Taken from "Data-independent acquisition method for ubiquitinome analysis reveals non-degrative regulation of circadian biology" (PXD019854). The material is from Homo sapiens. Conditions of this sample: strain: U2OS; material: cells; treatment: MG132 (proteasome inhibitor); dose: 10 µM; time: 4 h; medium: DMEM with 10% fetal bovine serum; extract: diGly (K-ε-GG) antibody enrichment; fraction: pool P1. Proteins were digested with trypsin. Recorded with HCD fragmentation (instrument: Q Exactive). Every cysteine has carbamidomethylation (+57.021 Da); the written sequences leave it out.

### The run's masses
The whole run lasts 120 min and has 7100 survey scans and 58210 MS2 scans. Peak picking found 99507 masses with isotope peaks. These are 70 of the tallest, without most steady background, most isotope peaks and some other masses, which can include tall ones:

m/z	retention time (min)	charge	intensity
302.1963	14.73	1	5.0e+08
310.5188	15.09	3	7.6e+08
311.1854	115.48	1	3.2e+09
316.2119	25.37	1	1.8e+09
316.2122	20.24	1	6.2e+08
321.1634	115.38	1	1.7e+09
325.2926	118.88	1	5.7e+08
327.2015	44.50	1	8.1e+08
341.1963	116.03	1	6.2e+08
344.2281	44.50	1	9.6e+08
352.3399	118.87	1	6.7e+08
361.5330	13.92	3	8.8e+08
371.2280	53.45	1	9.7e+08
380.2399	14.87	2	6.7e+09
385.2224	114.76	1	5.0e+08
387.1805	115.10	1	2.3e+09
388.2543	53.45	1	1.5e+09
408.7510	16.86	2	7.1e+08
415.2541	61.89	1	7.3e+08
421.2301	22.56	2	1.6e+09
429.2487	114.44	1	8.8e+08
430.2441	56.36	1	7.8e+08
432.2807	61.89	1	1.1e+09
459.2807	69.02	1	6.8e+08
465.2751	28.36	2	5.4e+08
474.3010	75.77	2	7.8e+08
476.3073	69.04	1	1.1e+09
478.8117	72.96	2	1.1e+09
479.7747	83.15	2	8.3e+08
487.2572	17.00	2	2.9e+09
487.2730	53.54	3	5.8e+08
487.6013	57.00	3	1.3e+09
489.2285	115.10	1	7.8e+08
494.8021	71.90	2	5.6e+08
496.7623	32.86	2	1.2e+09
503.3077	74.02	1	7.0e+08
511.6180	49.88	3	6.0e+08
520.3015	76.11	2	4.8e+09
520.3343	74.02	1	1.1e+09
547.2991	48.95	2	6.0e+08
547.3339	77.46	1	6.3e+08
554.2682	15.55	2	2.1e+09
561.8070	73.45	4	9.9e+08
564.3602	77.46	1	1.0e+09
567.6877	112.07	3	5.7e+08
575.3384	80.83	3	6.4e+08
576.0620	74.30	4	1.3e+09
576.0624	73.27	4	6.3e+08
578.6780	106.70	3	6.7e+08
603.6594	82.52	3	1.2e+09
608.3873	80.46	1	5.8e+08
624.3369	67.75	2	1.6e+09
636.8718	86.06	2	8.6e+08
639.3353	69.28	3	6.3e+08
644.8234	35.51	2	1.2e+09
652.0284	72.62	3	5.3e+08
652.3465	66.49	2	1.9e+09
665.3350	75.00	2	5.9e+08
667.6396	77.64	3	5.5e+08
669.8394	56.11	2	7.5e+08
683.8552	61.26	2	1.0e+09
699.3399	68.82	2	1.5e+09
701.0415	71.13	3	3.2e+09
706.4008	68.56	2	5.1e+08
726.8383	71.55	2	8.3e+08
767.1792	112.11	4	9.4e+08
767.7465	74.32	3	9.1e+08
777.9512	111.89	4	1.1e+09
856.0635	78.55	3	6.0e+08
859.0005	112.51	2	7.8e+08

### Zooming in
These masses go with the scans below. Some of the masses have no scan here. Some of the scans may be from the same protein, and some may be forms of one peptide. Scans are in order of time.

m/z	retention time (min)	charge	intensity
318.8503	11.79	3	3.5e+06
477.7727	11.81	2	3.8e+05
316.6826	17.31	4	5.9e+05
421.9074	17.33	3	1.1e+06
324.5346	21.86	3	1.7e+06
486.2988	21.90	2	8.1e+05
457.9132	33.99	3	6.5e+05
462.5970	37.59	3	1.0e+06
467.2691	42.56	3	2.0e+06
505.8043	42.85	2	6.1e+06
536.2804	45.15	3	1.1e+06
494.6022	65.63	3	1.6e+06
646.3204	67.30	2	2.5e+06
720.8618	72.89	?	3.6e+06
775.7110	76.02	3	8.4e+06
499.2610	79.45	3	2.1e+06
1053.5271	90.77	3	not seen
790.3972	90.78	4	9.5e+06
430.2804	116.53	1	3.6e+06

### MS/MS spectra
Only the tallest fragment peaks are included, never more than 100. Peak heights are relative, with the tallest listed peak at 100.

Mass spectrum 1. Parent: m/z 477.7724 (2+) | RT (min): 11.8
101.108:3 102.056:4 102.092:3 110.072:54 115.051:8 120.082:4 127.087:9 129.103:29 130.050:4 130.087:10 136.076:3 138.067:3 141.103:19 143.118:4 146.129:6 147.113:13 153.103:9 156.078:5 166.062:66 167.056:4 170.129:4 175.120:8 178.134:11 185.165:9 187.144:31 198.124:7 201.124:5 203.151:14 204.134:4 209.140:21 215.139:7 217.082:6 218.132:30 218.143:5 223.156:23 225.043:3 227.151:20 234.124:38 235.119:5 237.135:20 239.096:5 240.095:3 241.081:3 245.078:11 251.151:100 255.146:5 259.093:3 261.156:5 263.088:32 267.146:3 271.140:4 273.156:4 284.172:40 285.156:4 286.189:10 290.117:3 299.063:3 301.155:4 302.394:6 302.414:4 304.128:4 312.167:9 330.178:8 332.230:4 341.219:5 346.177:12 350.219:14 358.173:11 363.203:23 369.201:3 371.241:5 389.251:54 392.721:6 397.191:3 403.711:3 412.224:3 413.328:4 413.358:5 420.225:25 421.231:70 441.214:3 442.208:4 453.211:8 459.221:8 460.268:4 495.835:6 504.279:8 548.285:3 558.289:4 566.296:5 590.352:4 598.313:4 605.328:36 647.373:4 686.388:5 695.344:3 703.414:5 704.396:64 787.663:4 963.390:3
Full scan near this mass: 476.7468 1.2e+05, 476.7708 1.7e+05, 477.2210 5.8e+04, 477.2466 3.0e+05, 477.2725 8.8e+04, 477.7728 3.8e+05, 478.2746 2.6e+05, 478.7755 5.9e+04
Suggested sequence: IHVTDK[+114.0429]K (prob. 99%)
Fragment annotation: 147.11 y1 | 389.25 y2 | 504.28 y3 | 605.33 y4 | 704.40 y5 | 421.23 y6^2 | 251.15 b2 | 350.22 b3 | 566.30 b5 | 129.10 y1-H2O | 130.09 y1-NH3 | 371.24 y2-H2O | 686.39 y5-H2O | 412.22 y6-H2O^2 | 548.29 b5-H2O | 223.16 a2 | 441.21 TDK[+114.0429]-H2O internal | 453.21 HVTD internal | 459.22 TDK[+114.0429] internal | 558.29 VTDK[+114.0429] internal | 101.11 K immonium | 110.07 H immonium

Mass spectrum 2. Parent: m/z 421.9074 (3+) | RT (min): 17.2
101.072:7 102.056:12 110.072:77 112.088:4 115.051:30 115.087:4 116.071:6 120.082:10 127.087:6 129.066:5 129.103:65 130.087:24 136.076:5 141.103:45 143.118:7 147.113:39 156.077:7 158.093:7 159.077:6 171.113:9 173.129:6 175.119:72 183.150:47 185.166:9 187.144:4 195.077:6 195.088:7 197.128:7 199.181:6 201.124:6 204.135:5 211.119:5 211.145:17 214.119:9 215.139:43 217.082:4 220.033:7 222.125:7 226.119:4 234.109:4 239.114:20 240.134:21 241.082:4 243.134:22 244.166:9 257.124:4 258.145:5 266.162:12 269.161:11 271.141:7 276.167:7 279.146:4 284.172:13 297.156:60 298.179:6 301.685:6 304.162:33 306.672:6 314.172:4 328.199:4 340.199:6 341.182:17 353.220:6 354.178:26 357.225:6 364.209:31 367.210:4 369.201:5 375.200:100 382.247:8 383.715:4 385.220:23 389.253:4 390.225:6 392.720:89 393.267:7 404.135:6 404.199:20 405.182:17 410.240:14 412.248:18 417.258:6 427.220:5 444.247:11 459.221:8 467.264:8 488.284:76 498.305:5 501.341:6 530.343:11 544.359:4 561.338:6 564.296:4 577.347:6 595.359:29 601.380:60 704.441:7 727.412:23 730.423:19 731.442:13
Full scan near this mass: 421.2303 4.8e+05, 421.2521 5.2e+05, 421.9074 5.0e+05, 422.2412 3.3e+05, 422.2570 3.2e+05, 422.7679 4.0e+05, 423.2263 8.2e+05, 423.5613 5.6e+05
Suggested sequence: PLSEK[+114.0429]PITHK (prob. 99%)
Fragment annotation: 147.11 y1 | 284.17 y2 | 385.22 y3 | 498.31 y4 | 595.36 y5 | 211.15 b2 | 298.18 b3 | 427.22 b4 | 129.10 y1-H2O | 130.09 y1-NH3 | 266.16 y2-H2O | 367.21 y3-H2O | 577.35 y5-H2O | 375.20 b6-NH3^2 | 183.15 a2 | 459.22 SEK[+114.0429] internal | 102.06 E immonium | 110.07 H immonium

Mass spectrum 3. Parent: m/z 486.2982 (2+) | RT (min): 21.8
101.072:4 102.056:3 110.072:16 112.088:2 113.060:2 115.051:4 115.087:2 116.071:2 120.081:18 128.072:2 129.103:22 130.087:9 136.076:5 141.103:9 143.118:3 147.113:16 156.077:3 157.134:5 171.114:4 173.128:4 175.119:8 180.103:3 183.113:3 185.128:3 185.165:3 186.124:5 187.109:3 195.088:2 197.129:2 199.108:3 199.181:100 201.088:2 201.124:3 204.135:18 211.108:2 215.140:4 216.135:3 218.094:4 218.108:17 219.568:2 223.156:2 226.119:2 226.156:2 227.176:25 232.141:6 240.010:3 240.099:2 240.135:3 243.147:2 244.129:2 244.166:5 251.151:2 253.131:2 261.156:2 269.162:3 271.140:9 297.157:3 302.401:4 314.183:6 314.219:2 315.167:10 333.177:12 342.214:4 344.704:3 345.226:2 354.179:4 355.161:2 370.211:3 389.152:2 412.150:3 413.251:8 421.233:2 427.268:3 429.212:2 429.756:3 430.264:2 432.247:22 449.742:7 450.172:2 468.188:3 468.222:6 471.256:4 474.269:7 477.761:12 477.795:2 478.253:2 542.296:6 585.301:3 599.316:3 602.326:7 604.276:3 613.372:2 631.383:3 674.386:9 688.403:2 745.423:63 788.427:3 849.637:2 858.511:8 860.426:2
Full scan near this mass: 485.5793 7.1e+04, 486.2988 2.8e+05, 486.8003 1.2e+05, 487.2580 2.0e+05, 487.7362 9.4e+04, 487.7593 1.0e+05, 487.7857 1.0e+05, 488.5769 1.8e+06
Suggested sequence: LIAK[+114.0429]VEGK (prob. 99%)
Fragment annotation: 147.11 y1 | 204.14 y2 | 333.18 y3 | 432.25 y4 | 674.39 y5 | 745.42 y6 | 858.51 y7 | 429.76 y7^2 | 227.18 b2 | 129.10 y1-H2O | 130.09 y1-NH3 | 186.12 y2-H2O | 187.11 y2-NH3 | 315.17 y3-H2O | 199.18 a2 | 157.13 IA-CO internal | 185.13 IA internal | 314.18 AK[+114.0429] internal | 314.22 K[+114.0429]V-CO internal | 342.21 K[+114.0429]V internal | 413.25 AK[+114.0429]V internal | 427.27 IAK[+114.0429] internal | 471.26 K[+114.0429]VE internal | 542.30 AK[+114.0429]VE internal | 102.06 E immonium

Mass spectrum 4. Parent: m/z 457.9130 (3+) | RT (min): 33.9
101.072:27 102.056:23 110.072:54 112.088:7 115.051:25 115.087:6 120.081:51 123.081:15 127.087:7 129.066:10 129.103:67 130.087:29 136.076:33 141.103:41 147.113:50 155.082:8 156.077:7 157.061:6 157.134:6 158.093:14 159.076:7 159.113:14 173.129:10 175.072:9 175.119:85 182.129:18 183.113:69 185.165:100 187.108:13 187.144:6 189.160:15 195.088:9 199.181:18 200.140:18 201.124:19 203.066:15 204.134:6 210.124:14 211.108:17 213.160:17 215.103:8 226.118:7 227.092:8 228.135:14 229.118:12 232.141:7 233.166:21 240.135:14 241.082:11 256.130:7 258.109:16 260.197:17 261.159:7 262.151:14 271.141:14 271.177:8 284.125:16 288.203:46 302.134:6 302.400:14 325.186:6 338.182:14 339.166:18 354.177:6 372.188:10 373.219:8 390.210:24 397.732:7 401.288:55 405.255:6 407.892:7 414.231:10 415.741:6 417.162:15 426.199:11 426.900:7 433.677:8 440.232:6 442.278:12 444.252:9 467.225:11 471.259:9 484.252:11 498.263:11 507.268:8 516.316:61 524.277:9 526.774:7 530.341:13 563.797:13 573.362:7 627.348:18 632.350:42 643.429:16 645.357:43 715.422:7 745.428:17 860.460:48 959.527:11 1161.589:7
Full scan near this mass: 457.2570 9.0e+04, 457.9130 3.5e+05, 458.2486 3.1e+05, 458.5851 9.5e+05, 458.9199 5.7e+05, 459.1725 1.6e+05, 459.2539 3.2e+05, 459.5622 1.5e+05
Suggested sequence: QVQEK[+114.0429]EDLLR (prob. 99%)
Fragment annotation: 175.12 y1 | 288.20 y2 | 401.29 y3 | 516.32 y4 | 645.36 y5 | 444.25 y6^2 | 228.14 b2 | 158.09 y1-NH3 | 271.18 y2-NH3 | 627.35 y5-H2O | 563.80 y8-H2O^2 | 210.12 b2-H2O | 211.11 b2-NH3 | 338.18 b3-H2O | 339.17 b3-NH3 | 467.23 b4-H2O | 101.07 a1 | 200.14 a2 | 102.06 E immonium | 112.09 R-NH3 immonium

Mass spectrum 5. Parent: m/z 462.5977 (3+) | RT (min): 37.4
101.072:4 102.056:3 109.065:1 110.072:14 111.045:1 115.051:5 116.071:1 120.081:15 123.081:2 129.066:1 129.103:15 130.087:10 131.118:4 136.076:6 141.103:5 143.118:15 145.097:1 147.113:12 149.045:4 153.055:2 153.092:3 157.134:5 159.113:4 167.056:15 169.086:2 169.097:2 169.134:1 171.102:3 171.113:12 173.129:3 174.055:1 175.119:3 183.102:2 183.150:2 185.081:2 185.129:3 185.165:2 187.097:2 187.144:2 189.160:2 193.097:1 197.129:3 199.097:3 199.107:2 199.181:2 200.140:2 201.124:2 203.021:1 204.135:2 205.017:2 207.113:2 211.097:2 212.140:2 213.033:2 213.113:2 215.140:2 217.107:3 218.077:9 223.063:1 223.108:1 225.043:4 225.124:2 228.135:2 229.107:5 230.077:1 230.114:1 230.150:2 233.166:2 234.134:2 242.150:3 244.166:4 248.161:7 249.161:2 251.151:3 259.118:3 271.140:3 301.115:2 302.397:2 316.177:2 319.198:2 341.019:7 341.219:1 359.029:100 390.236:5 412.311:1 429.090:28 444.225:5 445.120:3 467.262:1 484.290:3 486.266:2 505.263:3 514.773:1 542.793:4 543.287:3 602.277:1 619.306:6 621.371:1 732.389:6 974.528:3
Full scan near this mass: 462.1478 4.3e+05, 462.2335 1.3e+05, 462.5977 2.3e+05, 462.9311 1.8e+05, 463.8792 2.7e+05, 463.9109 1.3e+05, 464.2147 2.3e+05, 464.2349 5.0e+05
Suggested sequence: VALQK[+114.0429]LNDAATK (prob. 99%)
Fragment annotation: 147.11 y1 | 248.16 y2 | 319.20 y3 | 390.24 y4 | 505.26 y5 | 619.31 y6 | 732.39 y7 | 974.53 y8 | 171.11 b2 | 129.10 y1-H2O | 130.09 y1-NH3 | 230.15 y2-H2O | 116.07 y2-NH3^2 | 602.28 y6-NH3 | 542.79 y9-H2O^2 | 543.29 y9-NH3^2 | 143.12 a2 | 101.07 Q immonium

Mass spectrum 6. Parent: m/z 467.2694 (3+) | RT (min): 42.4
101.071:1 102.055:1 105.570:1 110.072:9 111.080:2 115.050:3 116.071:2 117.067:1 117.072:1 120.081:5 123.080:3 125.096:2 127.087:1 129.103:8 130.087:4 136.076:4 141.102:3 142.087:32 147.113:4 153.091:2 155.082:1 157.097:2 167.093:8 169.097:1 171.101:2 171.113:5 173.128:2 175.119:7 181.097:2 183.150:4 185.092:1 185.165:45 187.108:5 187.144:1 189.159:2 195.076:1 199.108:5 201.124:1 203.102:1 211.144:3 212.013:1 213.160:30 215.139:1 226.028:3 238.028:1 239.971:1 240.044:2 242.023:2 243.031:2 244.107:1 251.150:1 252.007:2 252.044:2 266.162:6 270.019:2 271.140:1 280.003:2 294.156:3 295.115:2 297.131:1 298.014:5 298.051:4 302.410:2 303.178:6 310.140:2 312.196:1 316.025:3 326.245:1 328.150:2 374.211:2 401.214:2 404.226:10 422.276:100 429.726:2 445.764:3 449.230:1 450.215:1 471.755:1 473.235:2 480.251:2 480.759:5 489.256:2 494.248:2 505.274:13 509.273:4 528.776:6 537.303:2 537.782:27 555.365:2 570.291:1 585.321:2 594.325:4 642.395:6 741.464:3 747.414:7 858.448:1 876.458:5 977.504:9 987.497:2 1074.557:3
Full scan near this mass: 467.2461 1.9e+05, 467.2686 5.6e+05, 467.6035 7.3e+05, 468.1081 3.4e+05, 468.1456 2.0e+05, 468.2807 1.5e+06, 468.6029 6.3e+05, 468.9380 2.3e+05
Suggested sequence: IVLPTEK[+114.0429]TTGAR (prob. 99%)
Fragment annotation: 175.12 y1 | 303.18 y3 | 404.23 y4 | 505.27 y5 | 747.41 y6 | 374.21 y6^2 | 876.46 y7 | 977.50 y8 | 489.26 y8^2 | 1074.56 y9 | 537.78 y9^2 | 594.33 y10^2 | 213.16 b2 | 326.25 b3 | 858.45 y7-H2O | 429.73 y7-H2O^2 | 480.25 y8-H2O^2 | 528.78 y9-H2O^2 | 585.32 y10-H2O^2 | 185.17 a2 | 310.14 PTE-H2O internal | 328.15 PTE internal | 473.24 TEK[+114.0429] internal | 570.29 PTEK[+114.0429] internal | 102.06 E immonium

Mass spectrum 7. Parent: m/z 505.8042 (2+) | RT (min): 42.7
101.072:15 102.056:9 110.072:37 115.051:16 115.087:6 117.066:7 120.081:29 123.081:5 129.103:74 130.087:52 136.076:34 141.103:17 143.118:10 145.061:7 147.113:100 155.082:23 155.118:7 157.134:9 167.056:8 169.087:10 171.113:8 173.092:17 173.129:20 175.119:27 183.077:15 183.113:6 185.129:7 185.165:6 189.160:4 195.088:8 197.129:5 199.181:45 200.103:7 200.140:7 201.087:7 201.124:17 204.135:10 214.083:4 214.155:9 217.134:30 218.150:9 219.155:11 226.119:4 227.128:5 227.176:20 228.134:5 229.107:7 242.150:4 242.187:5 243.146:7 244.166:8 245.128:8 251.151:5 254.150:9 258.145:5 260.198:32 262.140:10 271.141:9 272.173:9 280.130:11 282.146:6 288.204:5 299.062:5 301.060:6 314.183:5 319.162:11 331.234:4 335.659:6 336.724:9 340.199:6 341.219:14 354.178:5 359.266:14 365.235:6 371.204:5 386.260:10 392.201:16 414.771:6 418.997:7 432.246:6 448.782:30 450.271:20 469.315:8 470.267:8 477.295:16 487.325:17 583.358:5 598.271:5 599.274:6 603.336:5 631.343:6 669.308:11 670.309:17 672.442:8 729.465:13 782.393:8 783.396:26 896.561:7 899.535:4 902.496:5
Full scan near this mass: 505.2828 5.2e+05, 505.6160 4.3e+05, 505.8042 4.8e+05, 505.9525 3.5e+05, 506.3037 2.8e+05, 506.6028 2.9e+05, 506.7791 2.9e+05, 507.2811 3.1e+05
Suggested sequence: [-17.0265]-QAVK[+114.0429]QVLK (prob. 99%)
Fragment annotation: 147.11 y1 | 260.20 y2 | 359.27 y3 | 487.33 y4 | 244.17 y4^2 | 729.47 y5 | 365.24 y5^2 | 414.77 y6^2 | 183.08 b2 | 282.15 b3 | 129.10 y1-H2O | 130.09 y1-NH3 | 242.19 y2-H2O | 469.32 y4-H2O | 155.08 a2 | 254.15 a3 | 341.22 QVL internal | 583.36 K[+114.0429]QVL internal | 101.07 Q immonium

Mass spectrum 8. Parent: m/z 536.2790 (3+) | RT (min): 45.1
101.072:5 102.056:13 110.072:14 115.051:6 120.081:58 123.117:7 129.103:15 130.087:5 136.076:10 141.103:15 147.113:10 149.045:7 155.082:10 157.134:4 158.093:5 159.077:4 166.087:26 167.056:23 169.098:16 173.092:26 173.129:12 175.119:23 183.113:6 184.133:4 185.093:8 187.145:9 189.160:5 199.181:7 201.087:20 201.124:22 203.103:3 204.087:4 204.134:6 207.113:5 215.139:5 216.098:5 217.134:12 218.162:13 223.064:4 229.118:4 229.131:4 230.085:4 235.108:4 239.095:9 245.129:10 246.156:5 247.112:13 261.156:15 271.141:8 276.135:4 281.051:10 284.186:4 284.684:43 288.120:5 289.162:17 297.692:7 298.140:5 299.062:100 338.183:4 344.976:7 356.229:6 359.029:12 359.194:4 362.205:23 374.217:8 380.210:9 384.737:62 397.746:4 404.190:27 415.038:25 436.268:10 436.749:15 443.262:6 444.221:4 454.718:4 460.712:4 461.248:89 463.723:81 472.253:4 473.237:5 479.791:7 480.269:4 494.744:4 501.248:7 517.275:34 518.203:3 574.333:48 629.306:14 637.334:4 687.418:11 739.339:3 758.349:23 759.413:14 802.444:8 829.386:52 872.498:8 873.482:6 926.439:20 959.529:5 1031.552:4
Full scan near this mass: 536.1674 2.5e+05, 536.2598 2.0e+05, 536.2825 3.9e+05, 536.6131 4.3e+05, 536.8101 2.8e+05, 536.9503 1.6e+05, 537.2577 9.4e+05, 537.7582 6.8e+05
Suggested sequence: VM[+15.9949]SK[+114.0429]SAADLISQAR (prob. 99%)
Fragment annotation: 175.12 y1 | 246.16 y2 | 374.22 y3 | 461.25 y4 | 574.33 y5 | 687.42 y6 | 802.44 y7 | 873.48 y8 | 1031.55 y10 | 247.11 b2 | 460.71 b8^2 | 158.09 y1-NH3 | 229.13 y2-NH3 | 444.22 y4-NH3 | 183.11 b2-CH4SO | 101.07 Q immonium
Likely co-fragmented peptide: FPAEQYYR, 2+, precursor 537.26. Ions: 245.13 b2 | 338.18 y2 | 501.25 y3 | 629.31 y4 | 758.35 y5 | 829.39 y6 | 926.44 y7

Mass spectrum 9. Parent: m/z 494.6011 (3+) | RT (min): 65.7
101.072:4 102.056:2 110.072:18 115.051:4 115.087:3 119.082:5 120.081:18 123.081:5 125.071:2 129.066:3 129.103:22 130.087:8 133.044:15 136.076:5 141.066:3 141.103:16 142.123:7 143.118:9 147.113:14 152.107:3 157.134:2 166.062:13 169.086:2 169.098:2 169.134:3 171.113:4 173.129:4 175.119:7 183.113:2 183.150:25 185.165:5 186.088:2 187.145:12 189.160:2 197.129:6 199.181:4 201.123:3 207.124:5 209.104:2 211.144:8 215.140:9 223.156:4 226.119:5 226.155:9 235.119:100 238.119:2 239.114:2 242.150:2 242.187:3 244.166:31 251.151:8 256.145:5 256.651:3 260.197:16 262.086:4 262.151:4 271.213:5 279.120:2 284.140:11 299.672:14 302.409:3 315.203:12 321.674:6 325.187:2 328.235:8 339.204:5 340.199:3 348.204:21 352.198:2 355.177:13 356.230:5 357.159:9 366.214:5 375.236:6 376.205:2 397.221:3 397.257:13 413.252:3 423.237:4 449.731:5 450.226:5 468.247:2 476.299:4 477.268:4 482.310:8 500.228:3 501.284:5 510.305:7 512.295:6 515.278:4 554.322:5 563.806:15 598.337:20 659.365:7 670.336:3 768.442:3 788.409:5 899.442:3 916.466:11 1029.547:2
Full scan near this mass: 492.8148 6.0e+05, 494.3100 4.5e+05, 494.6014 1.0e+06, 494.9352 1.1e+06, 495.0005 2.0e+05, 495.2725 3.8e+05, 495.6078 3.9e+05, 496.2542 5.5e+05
Suggested sequence: LTCPK[+114.0429]GLPWAPK (prob. 99%)
Fragment annotation: 147.11 y1 | 244.17 y2 | 315.20 y3 | 501.28 y4 | 598.34 y5 | 299.67 y5^2 | 768.44 y7 | 554.32 y9^2 | 215.14 b2 | 129.10 y1-H2O | 130.09 y1-NH3 | 226.16 y2-H2O | 197.13 b2-H2O | 357.16 b3-H2O | 187.15 a2 | 133.04 C(cam) immonium

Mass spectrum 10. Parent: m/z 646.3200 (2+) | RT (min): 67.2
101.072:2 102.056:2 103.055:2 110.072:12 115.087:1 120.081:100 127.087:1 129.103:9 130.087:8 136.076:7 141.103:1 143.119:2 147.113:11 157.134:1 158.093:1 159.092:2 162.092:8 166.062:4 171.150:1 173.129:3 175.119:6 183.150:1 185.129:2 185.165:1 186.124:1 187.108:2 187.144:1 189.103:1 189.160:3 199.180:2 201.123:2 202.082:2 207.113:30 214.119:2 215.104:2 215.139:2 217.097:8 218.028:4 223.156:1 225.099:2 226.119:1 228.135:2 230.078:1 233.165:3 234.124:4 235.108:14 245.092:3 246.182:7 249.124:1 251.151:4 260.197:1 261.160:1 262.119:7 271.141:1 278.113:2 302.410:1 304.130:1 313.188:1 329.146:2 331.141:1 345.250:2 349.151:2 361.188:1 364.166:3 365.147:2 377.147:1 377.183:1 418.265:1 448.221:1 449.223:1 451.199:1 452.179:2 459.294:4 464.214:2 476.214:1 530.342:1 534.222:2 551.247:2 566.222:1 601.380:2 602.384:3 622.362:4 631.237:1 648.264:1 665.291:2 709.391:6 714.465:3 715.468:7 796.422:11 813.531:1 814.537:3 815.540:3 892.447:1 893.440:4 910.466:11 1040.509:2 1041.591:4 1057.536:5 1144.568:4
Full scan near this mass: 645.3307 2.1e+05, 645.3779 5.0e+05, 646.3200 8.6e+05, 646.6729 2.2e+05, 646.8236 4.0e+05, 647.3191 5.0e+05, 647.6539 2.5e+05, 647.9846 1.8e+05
Suggested sequence: FSFNSSYNVVK (prob. 99%)
Fragment annotation: 147.11 y1 | 246.18 y2 | 345.25 y3 | 459.29 y4 | 622.36 y5 | 709.39 y6 | 796.42 y7 | 910.47 y8 | 1057.54 y9 | 1144.57 y10 | 235.11 b2 | 129.10 y1-H2O | 130.09 y1-NH3 | 892.45 y8-H2O | 893.44 y8-NH3 | 1040.51 y9-NH3 | 217.10 b2-H2O | 364.17 b3-H2O | 566.22 b5-NH3 | 207.11 a2 | 186.12 NV-CO internal | 202.08 NS internal | 214.12 NV internal | 234.12 FN-CO internal | 262.12 FN internal | 278.11 YN internal | 313.19 NVV internal | 331.14 SFN-H2O internal | 349.15 SFN internal | 365.15 SYN internal | 377.18 YNV internal | 452.18 NSSY internal | 464.21 SYNV internal | 120.08 F immonium | 136.08 Y immonium

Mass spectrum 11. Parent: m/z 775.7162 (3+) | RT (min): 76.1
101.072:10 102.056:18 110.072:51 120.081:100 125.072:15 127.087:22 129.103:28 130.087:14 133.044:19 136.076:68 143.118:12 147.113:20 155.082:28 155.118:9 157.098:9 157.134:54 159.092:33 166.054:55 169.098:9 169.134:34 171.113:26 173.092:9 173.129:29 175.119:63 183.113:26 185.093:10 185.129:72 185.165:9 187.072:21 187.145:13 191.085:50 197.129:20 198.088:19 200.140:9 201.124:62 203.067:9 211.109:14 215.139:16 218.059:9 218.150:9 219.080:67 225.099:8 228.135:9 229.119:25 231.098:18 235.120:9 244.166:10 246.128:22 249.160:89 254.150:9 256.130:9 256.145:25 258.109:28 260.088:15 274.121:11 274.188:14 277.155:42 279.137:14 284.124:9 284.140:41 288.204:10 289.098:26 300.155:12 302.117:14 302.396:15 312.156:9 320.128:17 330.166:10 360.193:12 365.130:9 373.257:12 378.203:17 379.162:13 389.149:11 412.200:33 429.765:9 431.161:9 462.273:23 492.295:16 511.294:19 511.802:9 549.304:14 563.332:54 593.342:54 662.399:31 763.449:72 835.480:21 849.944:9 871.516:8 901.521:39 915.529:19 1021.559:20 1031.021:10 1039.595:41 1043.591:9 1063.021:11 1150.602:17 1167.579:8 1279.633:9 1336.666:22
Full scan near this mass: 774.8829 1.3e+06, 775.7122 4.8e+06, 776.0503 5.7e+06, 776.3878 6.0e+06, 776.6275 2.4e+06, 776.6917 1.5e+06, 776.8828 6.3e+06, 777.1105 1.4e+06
Suggested sequence: M[+15.9949]ATEVAADALGEEWK[+114.0429]GYVVR (prob. 90%)
Fragment annotation: 175.12 y1 | 274.19 y2 | 373.26 y3 | 593.34 y5 | 835.48 y6 | 1021.56 y7 | 1150.60 y8 | 1336.67 y10 | 219.08 b2 | 320.13 b3 | 155.08 b2-CH4SO | 256.13 b3-CH4SO | 302.12 b3-H2O | 431.16 b4-H2O | 191.09 a2 | 258.11 AAD internal | 300.16 EVA internal | 312.16 TEV-H2O internal | 330.17 TEV internal | 102.06 E immonium | 136.08 Y immonium | 159.09 W immonium

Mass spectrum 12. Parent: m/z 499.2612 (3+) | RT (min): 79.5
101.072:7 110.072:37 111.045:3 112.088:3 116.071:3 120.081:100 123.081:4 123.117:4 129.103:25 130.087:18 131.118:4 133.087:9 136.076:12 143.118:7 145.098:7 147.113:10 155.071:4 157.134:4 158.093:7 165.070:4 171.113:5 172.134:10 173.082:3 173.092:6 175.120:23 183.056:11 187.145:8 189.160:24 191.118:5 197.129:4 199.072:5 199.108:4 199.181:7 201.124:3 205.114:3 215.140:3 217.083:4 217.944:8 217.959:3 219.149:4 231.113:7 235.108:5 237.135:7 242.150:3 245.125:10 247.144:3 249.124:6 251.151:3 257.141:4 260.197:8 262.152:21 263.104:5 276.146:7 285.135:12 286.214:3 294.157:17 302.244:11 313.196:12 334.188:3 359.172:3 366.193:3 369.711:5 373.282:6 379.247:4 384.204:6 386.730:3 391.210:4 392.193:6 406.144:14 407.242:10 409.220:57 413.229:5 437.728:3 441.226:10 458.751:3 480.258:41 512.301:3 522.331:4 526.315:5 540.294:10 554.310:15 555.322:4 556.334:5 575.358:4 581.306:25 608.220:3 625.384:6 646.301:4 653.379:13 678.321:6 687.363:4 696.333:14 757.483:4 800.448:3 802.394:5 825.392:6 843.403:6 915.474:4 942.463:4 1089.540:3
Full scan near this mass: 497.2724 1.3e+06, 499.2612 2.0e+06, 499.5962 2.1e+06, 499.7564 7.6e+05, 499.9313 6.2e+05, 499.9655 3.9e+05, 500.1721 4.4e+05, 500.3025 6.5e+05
Suggested sequence: IGVHFVFDTAFSR (prob. 99%)
Fragment annotation: 175.12 y1 | 262.15 y2 | 409.22 y3 | 205.11 y3^2 | 480.26 y4 | 581.31 y5 | 696.33 y6 | 843.40 y7 | 942.46 y8 | 1089.54 y9 | 171.11 b2 | 407.24 b4 | 554.31 b5 | 653.38 b6 | 800.45 b7 | 915.47 b8 | 158.09 y1-NH3 | 245.13 y2-NH3 | 391.21 y3-H2O | 392.19 y3-NH3 | 678.32 y6-H2O | 825.39 y7-H2O | 143.12 a2 | 379.25 a4 | 526.32 a5 | 625.38 a6 | 145.10 TA-CO internal | 173.09 TA internal | 199.07 DT-H2O internal | 217.08 DT internal | 219.15 FV-CO internal | 235.11 FS internal | 237.14 VH internal | 247.14 FV internal | 257.14 HF-CO internal | 263.10 FD internal | 285.14 HF internal | 294.16 GVH internal | 384.20 VHF internal | 441.23 GVHF internal | 110.07 H immonium | 112.09 R-NH3 immonium | 120.08 F immonium

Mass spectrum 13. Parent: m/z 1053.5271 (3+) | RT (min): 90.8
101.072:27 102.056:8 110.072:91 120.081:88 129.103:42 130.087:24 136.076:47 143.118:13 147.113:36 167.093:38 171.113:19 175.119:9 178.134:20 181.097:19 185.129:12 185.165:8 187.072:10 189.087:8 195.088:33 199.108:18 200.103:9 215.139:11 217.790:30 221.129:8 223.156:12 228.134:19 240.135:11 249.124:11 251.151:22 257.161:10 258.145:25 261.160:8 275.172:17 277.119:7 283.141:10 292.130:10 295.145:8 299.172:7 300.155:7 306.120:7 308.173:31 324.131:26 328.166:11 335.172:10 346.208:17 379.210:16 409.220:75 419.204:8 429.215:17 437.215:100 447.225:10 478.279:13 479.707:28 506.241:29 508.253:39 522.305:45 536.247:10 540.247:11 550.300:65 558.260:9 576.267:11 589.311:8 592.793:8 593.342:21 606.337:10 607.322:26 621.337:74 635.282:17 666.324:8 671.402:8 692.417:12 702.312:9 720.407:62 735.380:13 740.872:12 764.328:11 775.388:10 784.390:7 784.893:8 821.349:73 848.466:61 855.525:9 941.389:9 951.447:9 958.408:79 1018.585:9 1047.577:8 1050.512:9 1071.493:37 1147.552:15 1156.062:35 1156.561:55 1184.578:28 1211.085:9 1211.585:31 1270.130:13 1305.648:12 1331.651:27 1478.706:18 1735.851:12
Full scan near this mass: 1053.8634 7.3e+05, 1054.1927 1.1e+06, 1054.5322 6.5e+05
Suggested sequence: IEGHLAVQPTFTEGSLFFLLHGEECAQK (prob. 99%)
Fragment annotation: 147.11 y1 | 275.17 y2 | 346.21 y3 | 506.24 y4 | 635.28 y5 | 764.33 y6 | 821.35 y7 | 958.41 y8 | 479.71 y8^2 | 1071.49 y9 | 536.25 y9^2 | 1184.58 y10 | 592.79 y10^2 | 1331.65 y11 | 666.32 y11^2 | 1478.71 y12 | 1735.85 y15 | 1156.06 y20^2 | 300.16 b3 | 437.22 b4 | 550.30 b5 | 621.34 b6 | 720.41 b7 | 848.47 b8 | 740.87 b14^2 | 784.39 b15^2 | 129.10 y1-H2O | 130.09 y1-NH3 | 257.16 y2-H2O | 258.15 y2-NH3 | 941.39 y8-NH3 | 1147.55 y20-NH3^2 | 1211.09 y21-H2O^2 | 1211.59 y21-NH3^2 | 419.20 b4-H2O | 775.39 b15-H2O^2 | 215.14 a2 | 409.22 a4 | 522.31 a5 | 593.34 a6 | 143.12 AV-CO internal | 167.09 GH-CO internal | 171.11 AV internal | 181.10 PT-H2O internal | 185.13 LA internal | 187.07 EG internal | 195.09 GH internal | 199.11 PT internal | 200.10 AQ internal | 221.13 TF-CO internal | 223.16 HL-CO internal | 228.13 VQ internal | 249.12 TF internal | 251.15 HL internal | 261.16 LF internal | 295.15 FF internal | 299.17 AVQ internal | 306.12 EGH-H2O internal | 308.17 GHL internal | 324.13 EGH internal | 379.21 GHLA internal | 447.23 PTFT internal | 576.27 PTFTE internal | 101.07 Q immonium | 102.06 E immonium | 110.07 H immonium | 120.08 F immonium | 784.89 b15^2 iso1 | 1156.56 y20^2 iso1

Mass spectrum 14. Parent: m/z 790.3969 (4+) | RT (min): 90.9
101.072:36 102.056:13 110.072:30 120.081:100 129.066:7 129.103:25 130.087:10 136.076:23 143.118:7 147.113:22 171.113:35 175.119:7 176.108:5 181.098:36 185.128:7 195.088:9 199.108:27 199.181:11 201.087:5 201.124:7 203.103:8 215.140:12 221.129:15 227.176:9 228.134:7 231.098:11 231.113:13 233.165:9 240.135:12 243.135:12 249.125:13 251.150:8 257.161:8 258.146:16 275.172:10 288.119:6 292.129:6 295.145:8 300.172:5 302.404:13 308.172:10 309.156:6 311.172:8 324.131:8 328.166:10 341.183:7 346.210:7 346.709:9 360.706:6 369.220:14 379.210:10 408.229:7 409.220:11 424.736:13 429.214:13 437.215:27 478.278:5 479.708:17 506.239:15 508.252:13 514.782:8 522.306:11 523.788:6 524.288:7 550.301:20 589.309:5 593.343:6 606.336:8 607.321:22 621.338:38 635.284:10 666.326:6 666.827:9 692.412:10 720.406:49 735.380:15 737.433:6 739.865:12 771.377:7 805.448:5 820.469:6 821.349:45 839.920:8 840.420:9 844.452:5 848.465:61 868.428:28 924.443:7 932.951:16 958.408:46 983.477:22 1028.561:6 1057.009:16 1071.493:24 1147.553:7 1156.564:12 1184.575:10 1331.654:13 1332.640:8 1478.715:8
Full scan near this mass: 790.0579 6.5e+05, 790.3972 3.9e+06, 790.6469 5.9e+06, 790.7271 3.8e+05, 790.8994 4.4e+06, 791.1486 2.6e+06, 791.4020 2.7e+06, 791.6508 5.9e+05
The same neutral mass as scan 13, at another charge and at about the same time. The peaks in common include that scan's y7, y8, y8^2, y9, y10, y11, y11^2 and y12.
Suggested sequence: IEGHLAVQPTFTEGSLFFLLHGEECAQK (prob. 99%)
Fragment annotation: 147.11 y1 | 275.17 y2 | 346.21 y3 | 506.24 y4 | 635.28 y5 | 821.35 y7 | 958.41 y8 | 479.71 y8^2 | 1071.49 y9 | 1184.58 y10 | 1331.65 y11 | 666.33 y11^2 | 1478.72 y12 | 739.87 y12^2 | 839.92 y14^2 | 868.43 y15^2 | 932.95 y16^2 | 983.48 y17^2 | 1057.01 y18^2 | 243.14 b2 | 437.22 b4 | 550.30 b5 | 621.34 b6 | 311.17 b6^2 | 720.41 b7 | 360.71 b7^2 | 848.47 b8 | 424.74 b8^2 | 523.79 b10^2 | 129.10 y1-H2O | 130.09 y1-NH3 | 257.16 y2-H2O | 258.15 y2-NH3 | 924.44 y16-NH3^2 | 1147.55 y20-NH3^2 | 1028.56 b10-H2O | 514.78 b10-H2O^2 | 215.14 a2 | 409.22 a4 | 522.31 a5 | 593.34 a6 | 692.41 a7 | 820.47 a8 | 143.12 AV-CO internal | 171.11 AV internal | 181.10 PT-H2O internal | 185.13 LA internal | 195.09 GH internal | 199.11 PT internal | 199.18 LL-CO internal | 201.12 SL internal | 203.10 TE-CO internal | 221.13 TF-CO internal | 227.18 LL internal | 228.13 VQ internal | 231.10 TE internal | 231.11 TF-H2O internal | 249.13 TF internal | 251.15 HL internal | 288.12 TEG internal | 295.15 FF internal | 308.17 GHL internal | 324.13 EGH internal | 379.21 GHLA internal | 408.23 LFF internal | 101.07 Q immonium | 102.06 E immonium | 110.07 H immonium | 120.08 F immonium | 524.29 b10^2 iso1 | 666.83 y11^2 iso1 | 840.42 y14^2 iso1

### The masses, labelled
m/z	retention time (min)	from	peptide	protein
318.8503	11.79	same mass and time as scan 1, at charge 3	IHVTDK[+114.0429]K	STRIP1
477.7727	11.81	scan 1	IHVTDK[+114.0429]K	STRIP1
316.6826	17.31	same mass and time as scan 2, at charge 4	PLSEK[+114.0429]PITHK	SLC12A2
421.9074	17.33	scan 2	PLSEK[+114.0429]PITHK	SLC12A2
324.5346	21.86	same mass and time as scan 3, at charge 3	LIAK[+114.0429]VEGK	EIF5
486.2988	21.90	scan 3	LIAK[+114.0429]VEGK	EIF5
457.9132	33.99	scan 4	QVQEK[+114.0429]EDLLR	SFR1
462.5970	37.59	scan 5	VALQK[+114.0429]LNDAATK	CEP97
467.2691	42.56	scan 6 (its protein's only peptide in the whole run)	IVLPTEK[+114.0429]TTGAR	DNTTIP2 (rests on one peptide)
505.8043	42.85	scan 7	[-17.0265]-QAVK[+114.0429]QVLK	NNMT
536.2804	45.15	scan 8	VM[+15.9949]SK[+114.0429]SAADLISQAR	DPYSL3
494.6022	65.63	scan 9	LTCPK[+114.0429]GLPWAPK	STRIP1
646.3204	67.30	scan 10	FSFNSSYNVVK	SFR1
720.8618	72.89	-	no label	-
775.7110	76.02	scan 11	M[+15.9949]ATEVAADALGEEWK[+114.0429]GYVVR	RPS6
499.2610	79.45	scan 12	IGVHFVFDTAFSR	CIAO3
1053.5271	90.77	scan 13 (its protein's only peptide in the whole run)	IEGHLAVQPTFTEGSLFFLLHGEECAQK	ARMC10 (rests on one peptide)
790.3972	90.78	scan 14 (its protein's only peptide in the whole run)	IEGHLAVQPTFTEGSLFFLLHGEECAQK	ARMC10 (rests on one peptide)
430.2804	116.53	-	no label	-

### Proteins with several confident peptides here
- Scans 1 and 9: 2 peptides of Striatin-interacting protein 1 (STRIP1, Q5VSL9). These scans cover residues 107-113 and 416-427 of its 837 residues.
- Scans 4 and 10: 2 peptides of Swi5-dependent recombination DNA repair protein 1 homolog (SFR1, Q86XK3). These scans cover residues 60-70 and 162-171 of its 245 residues.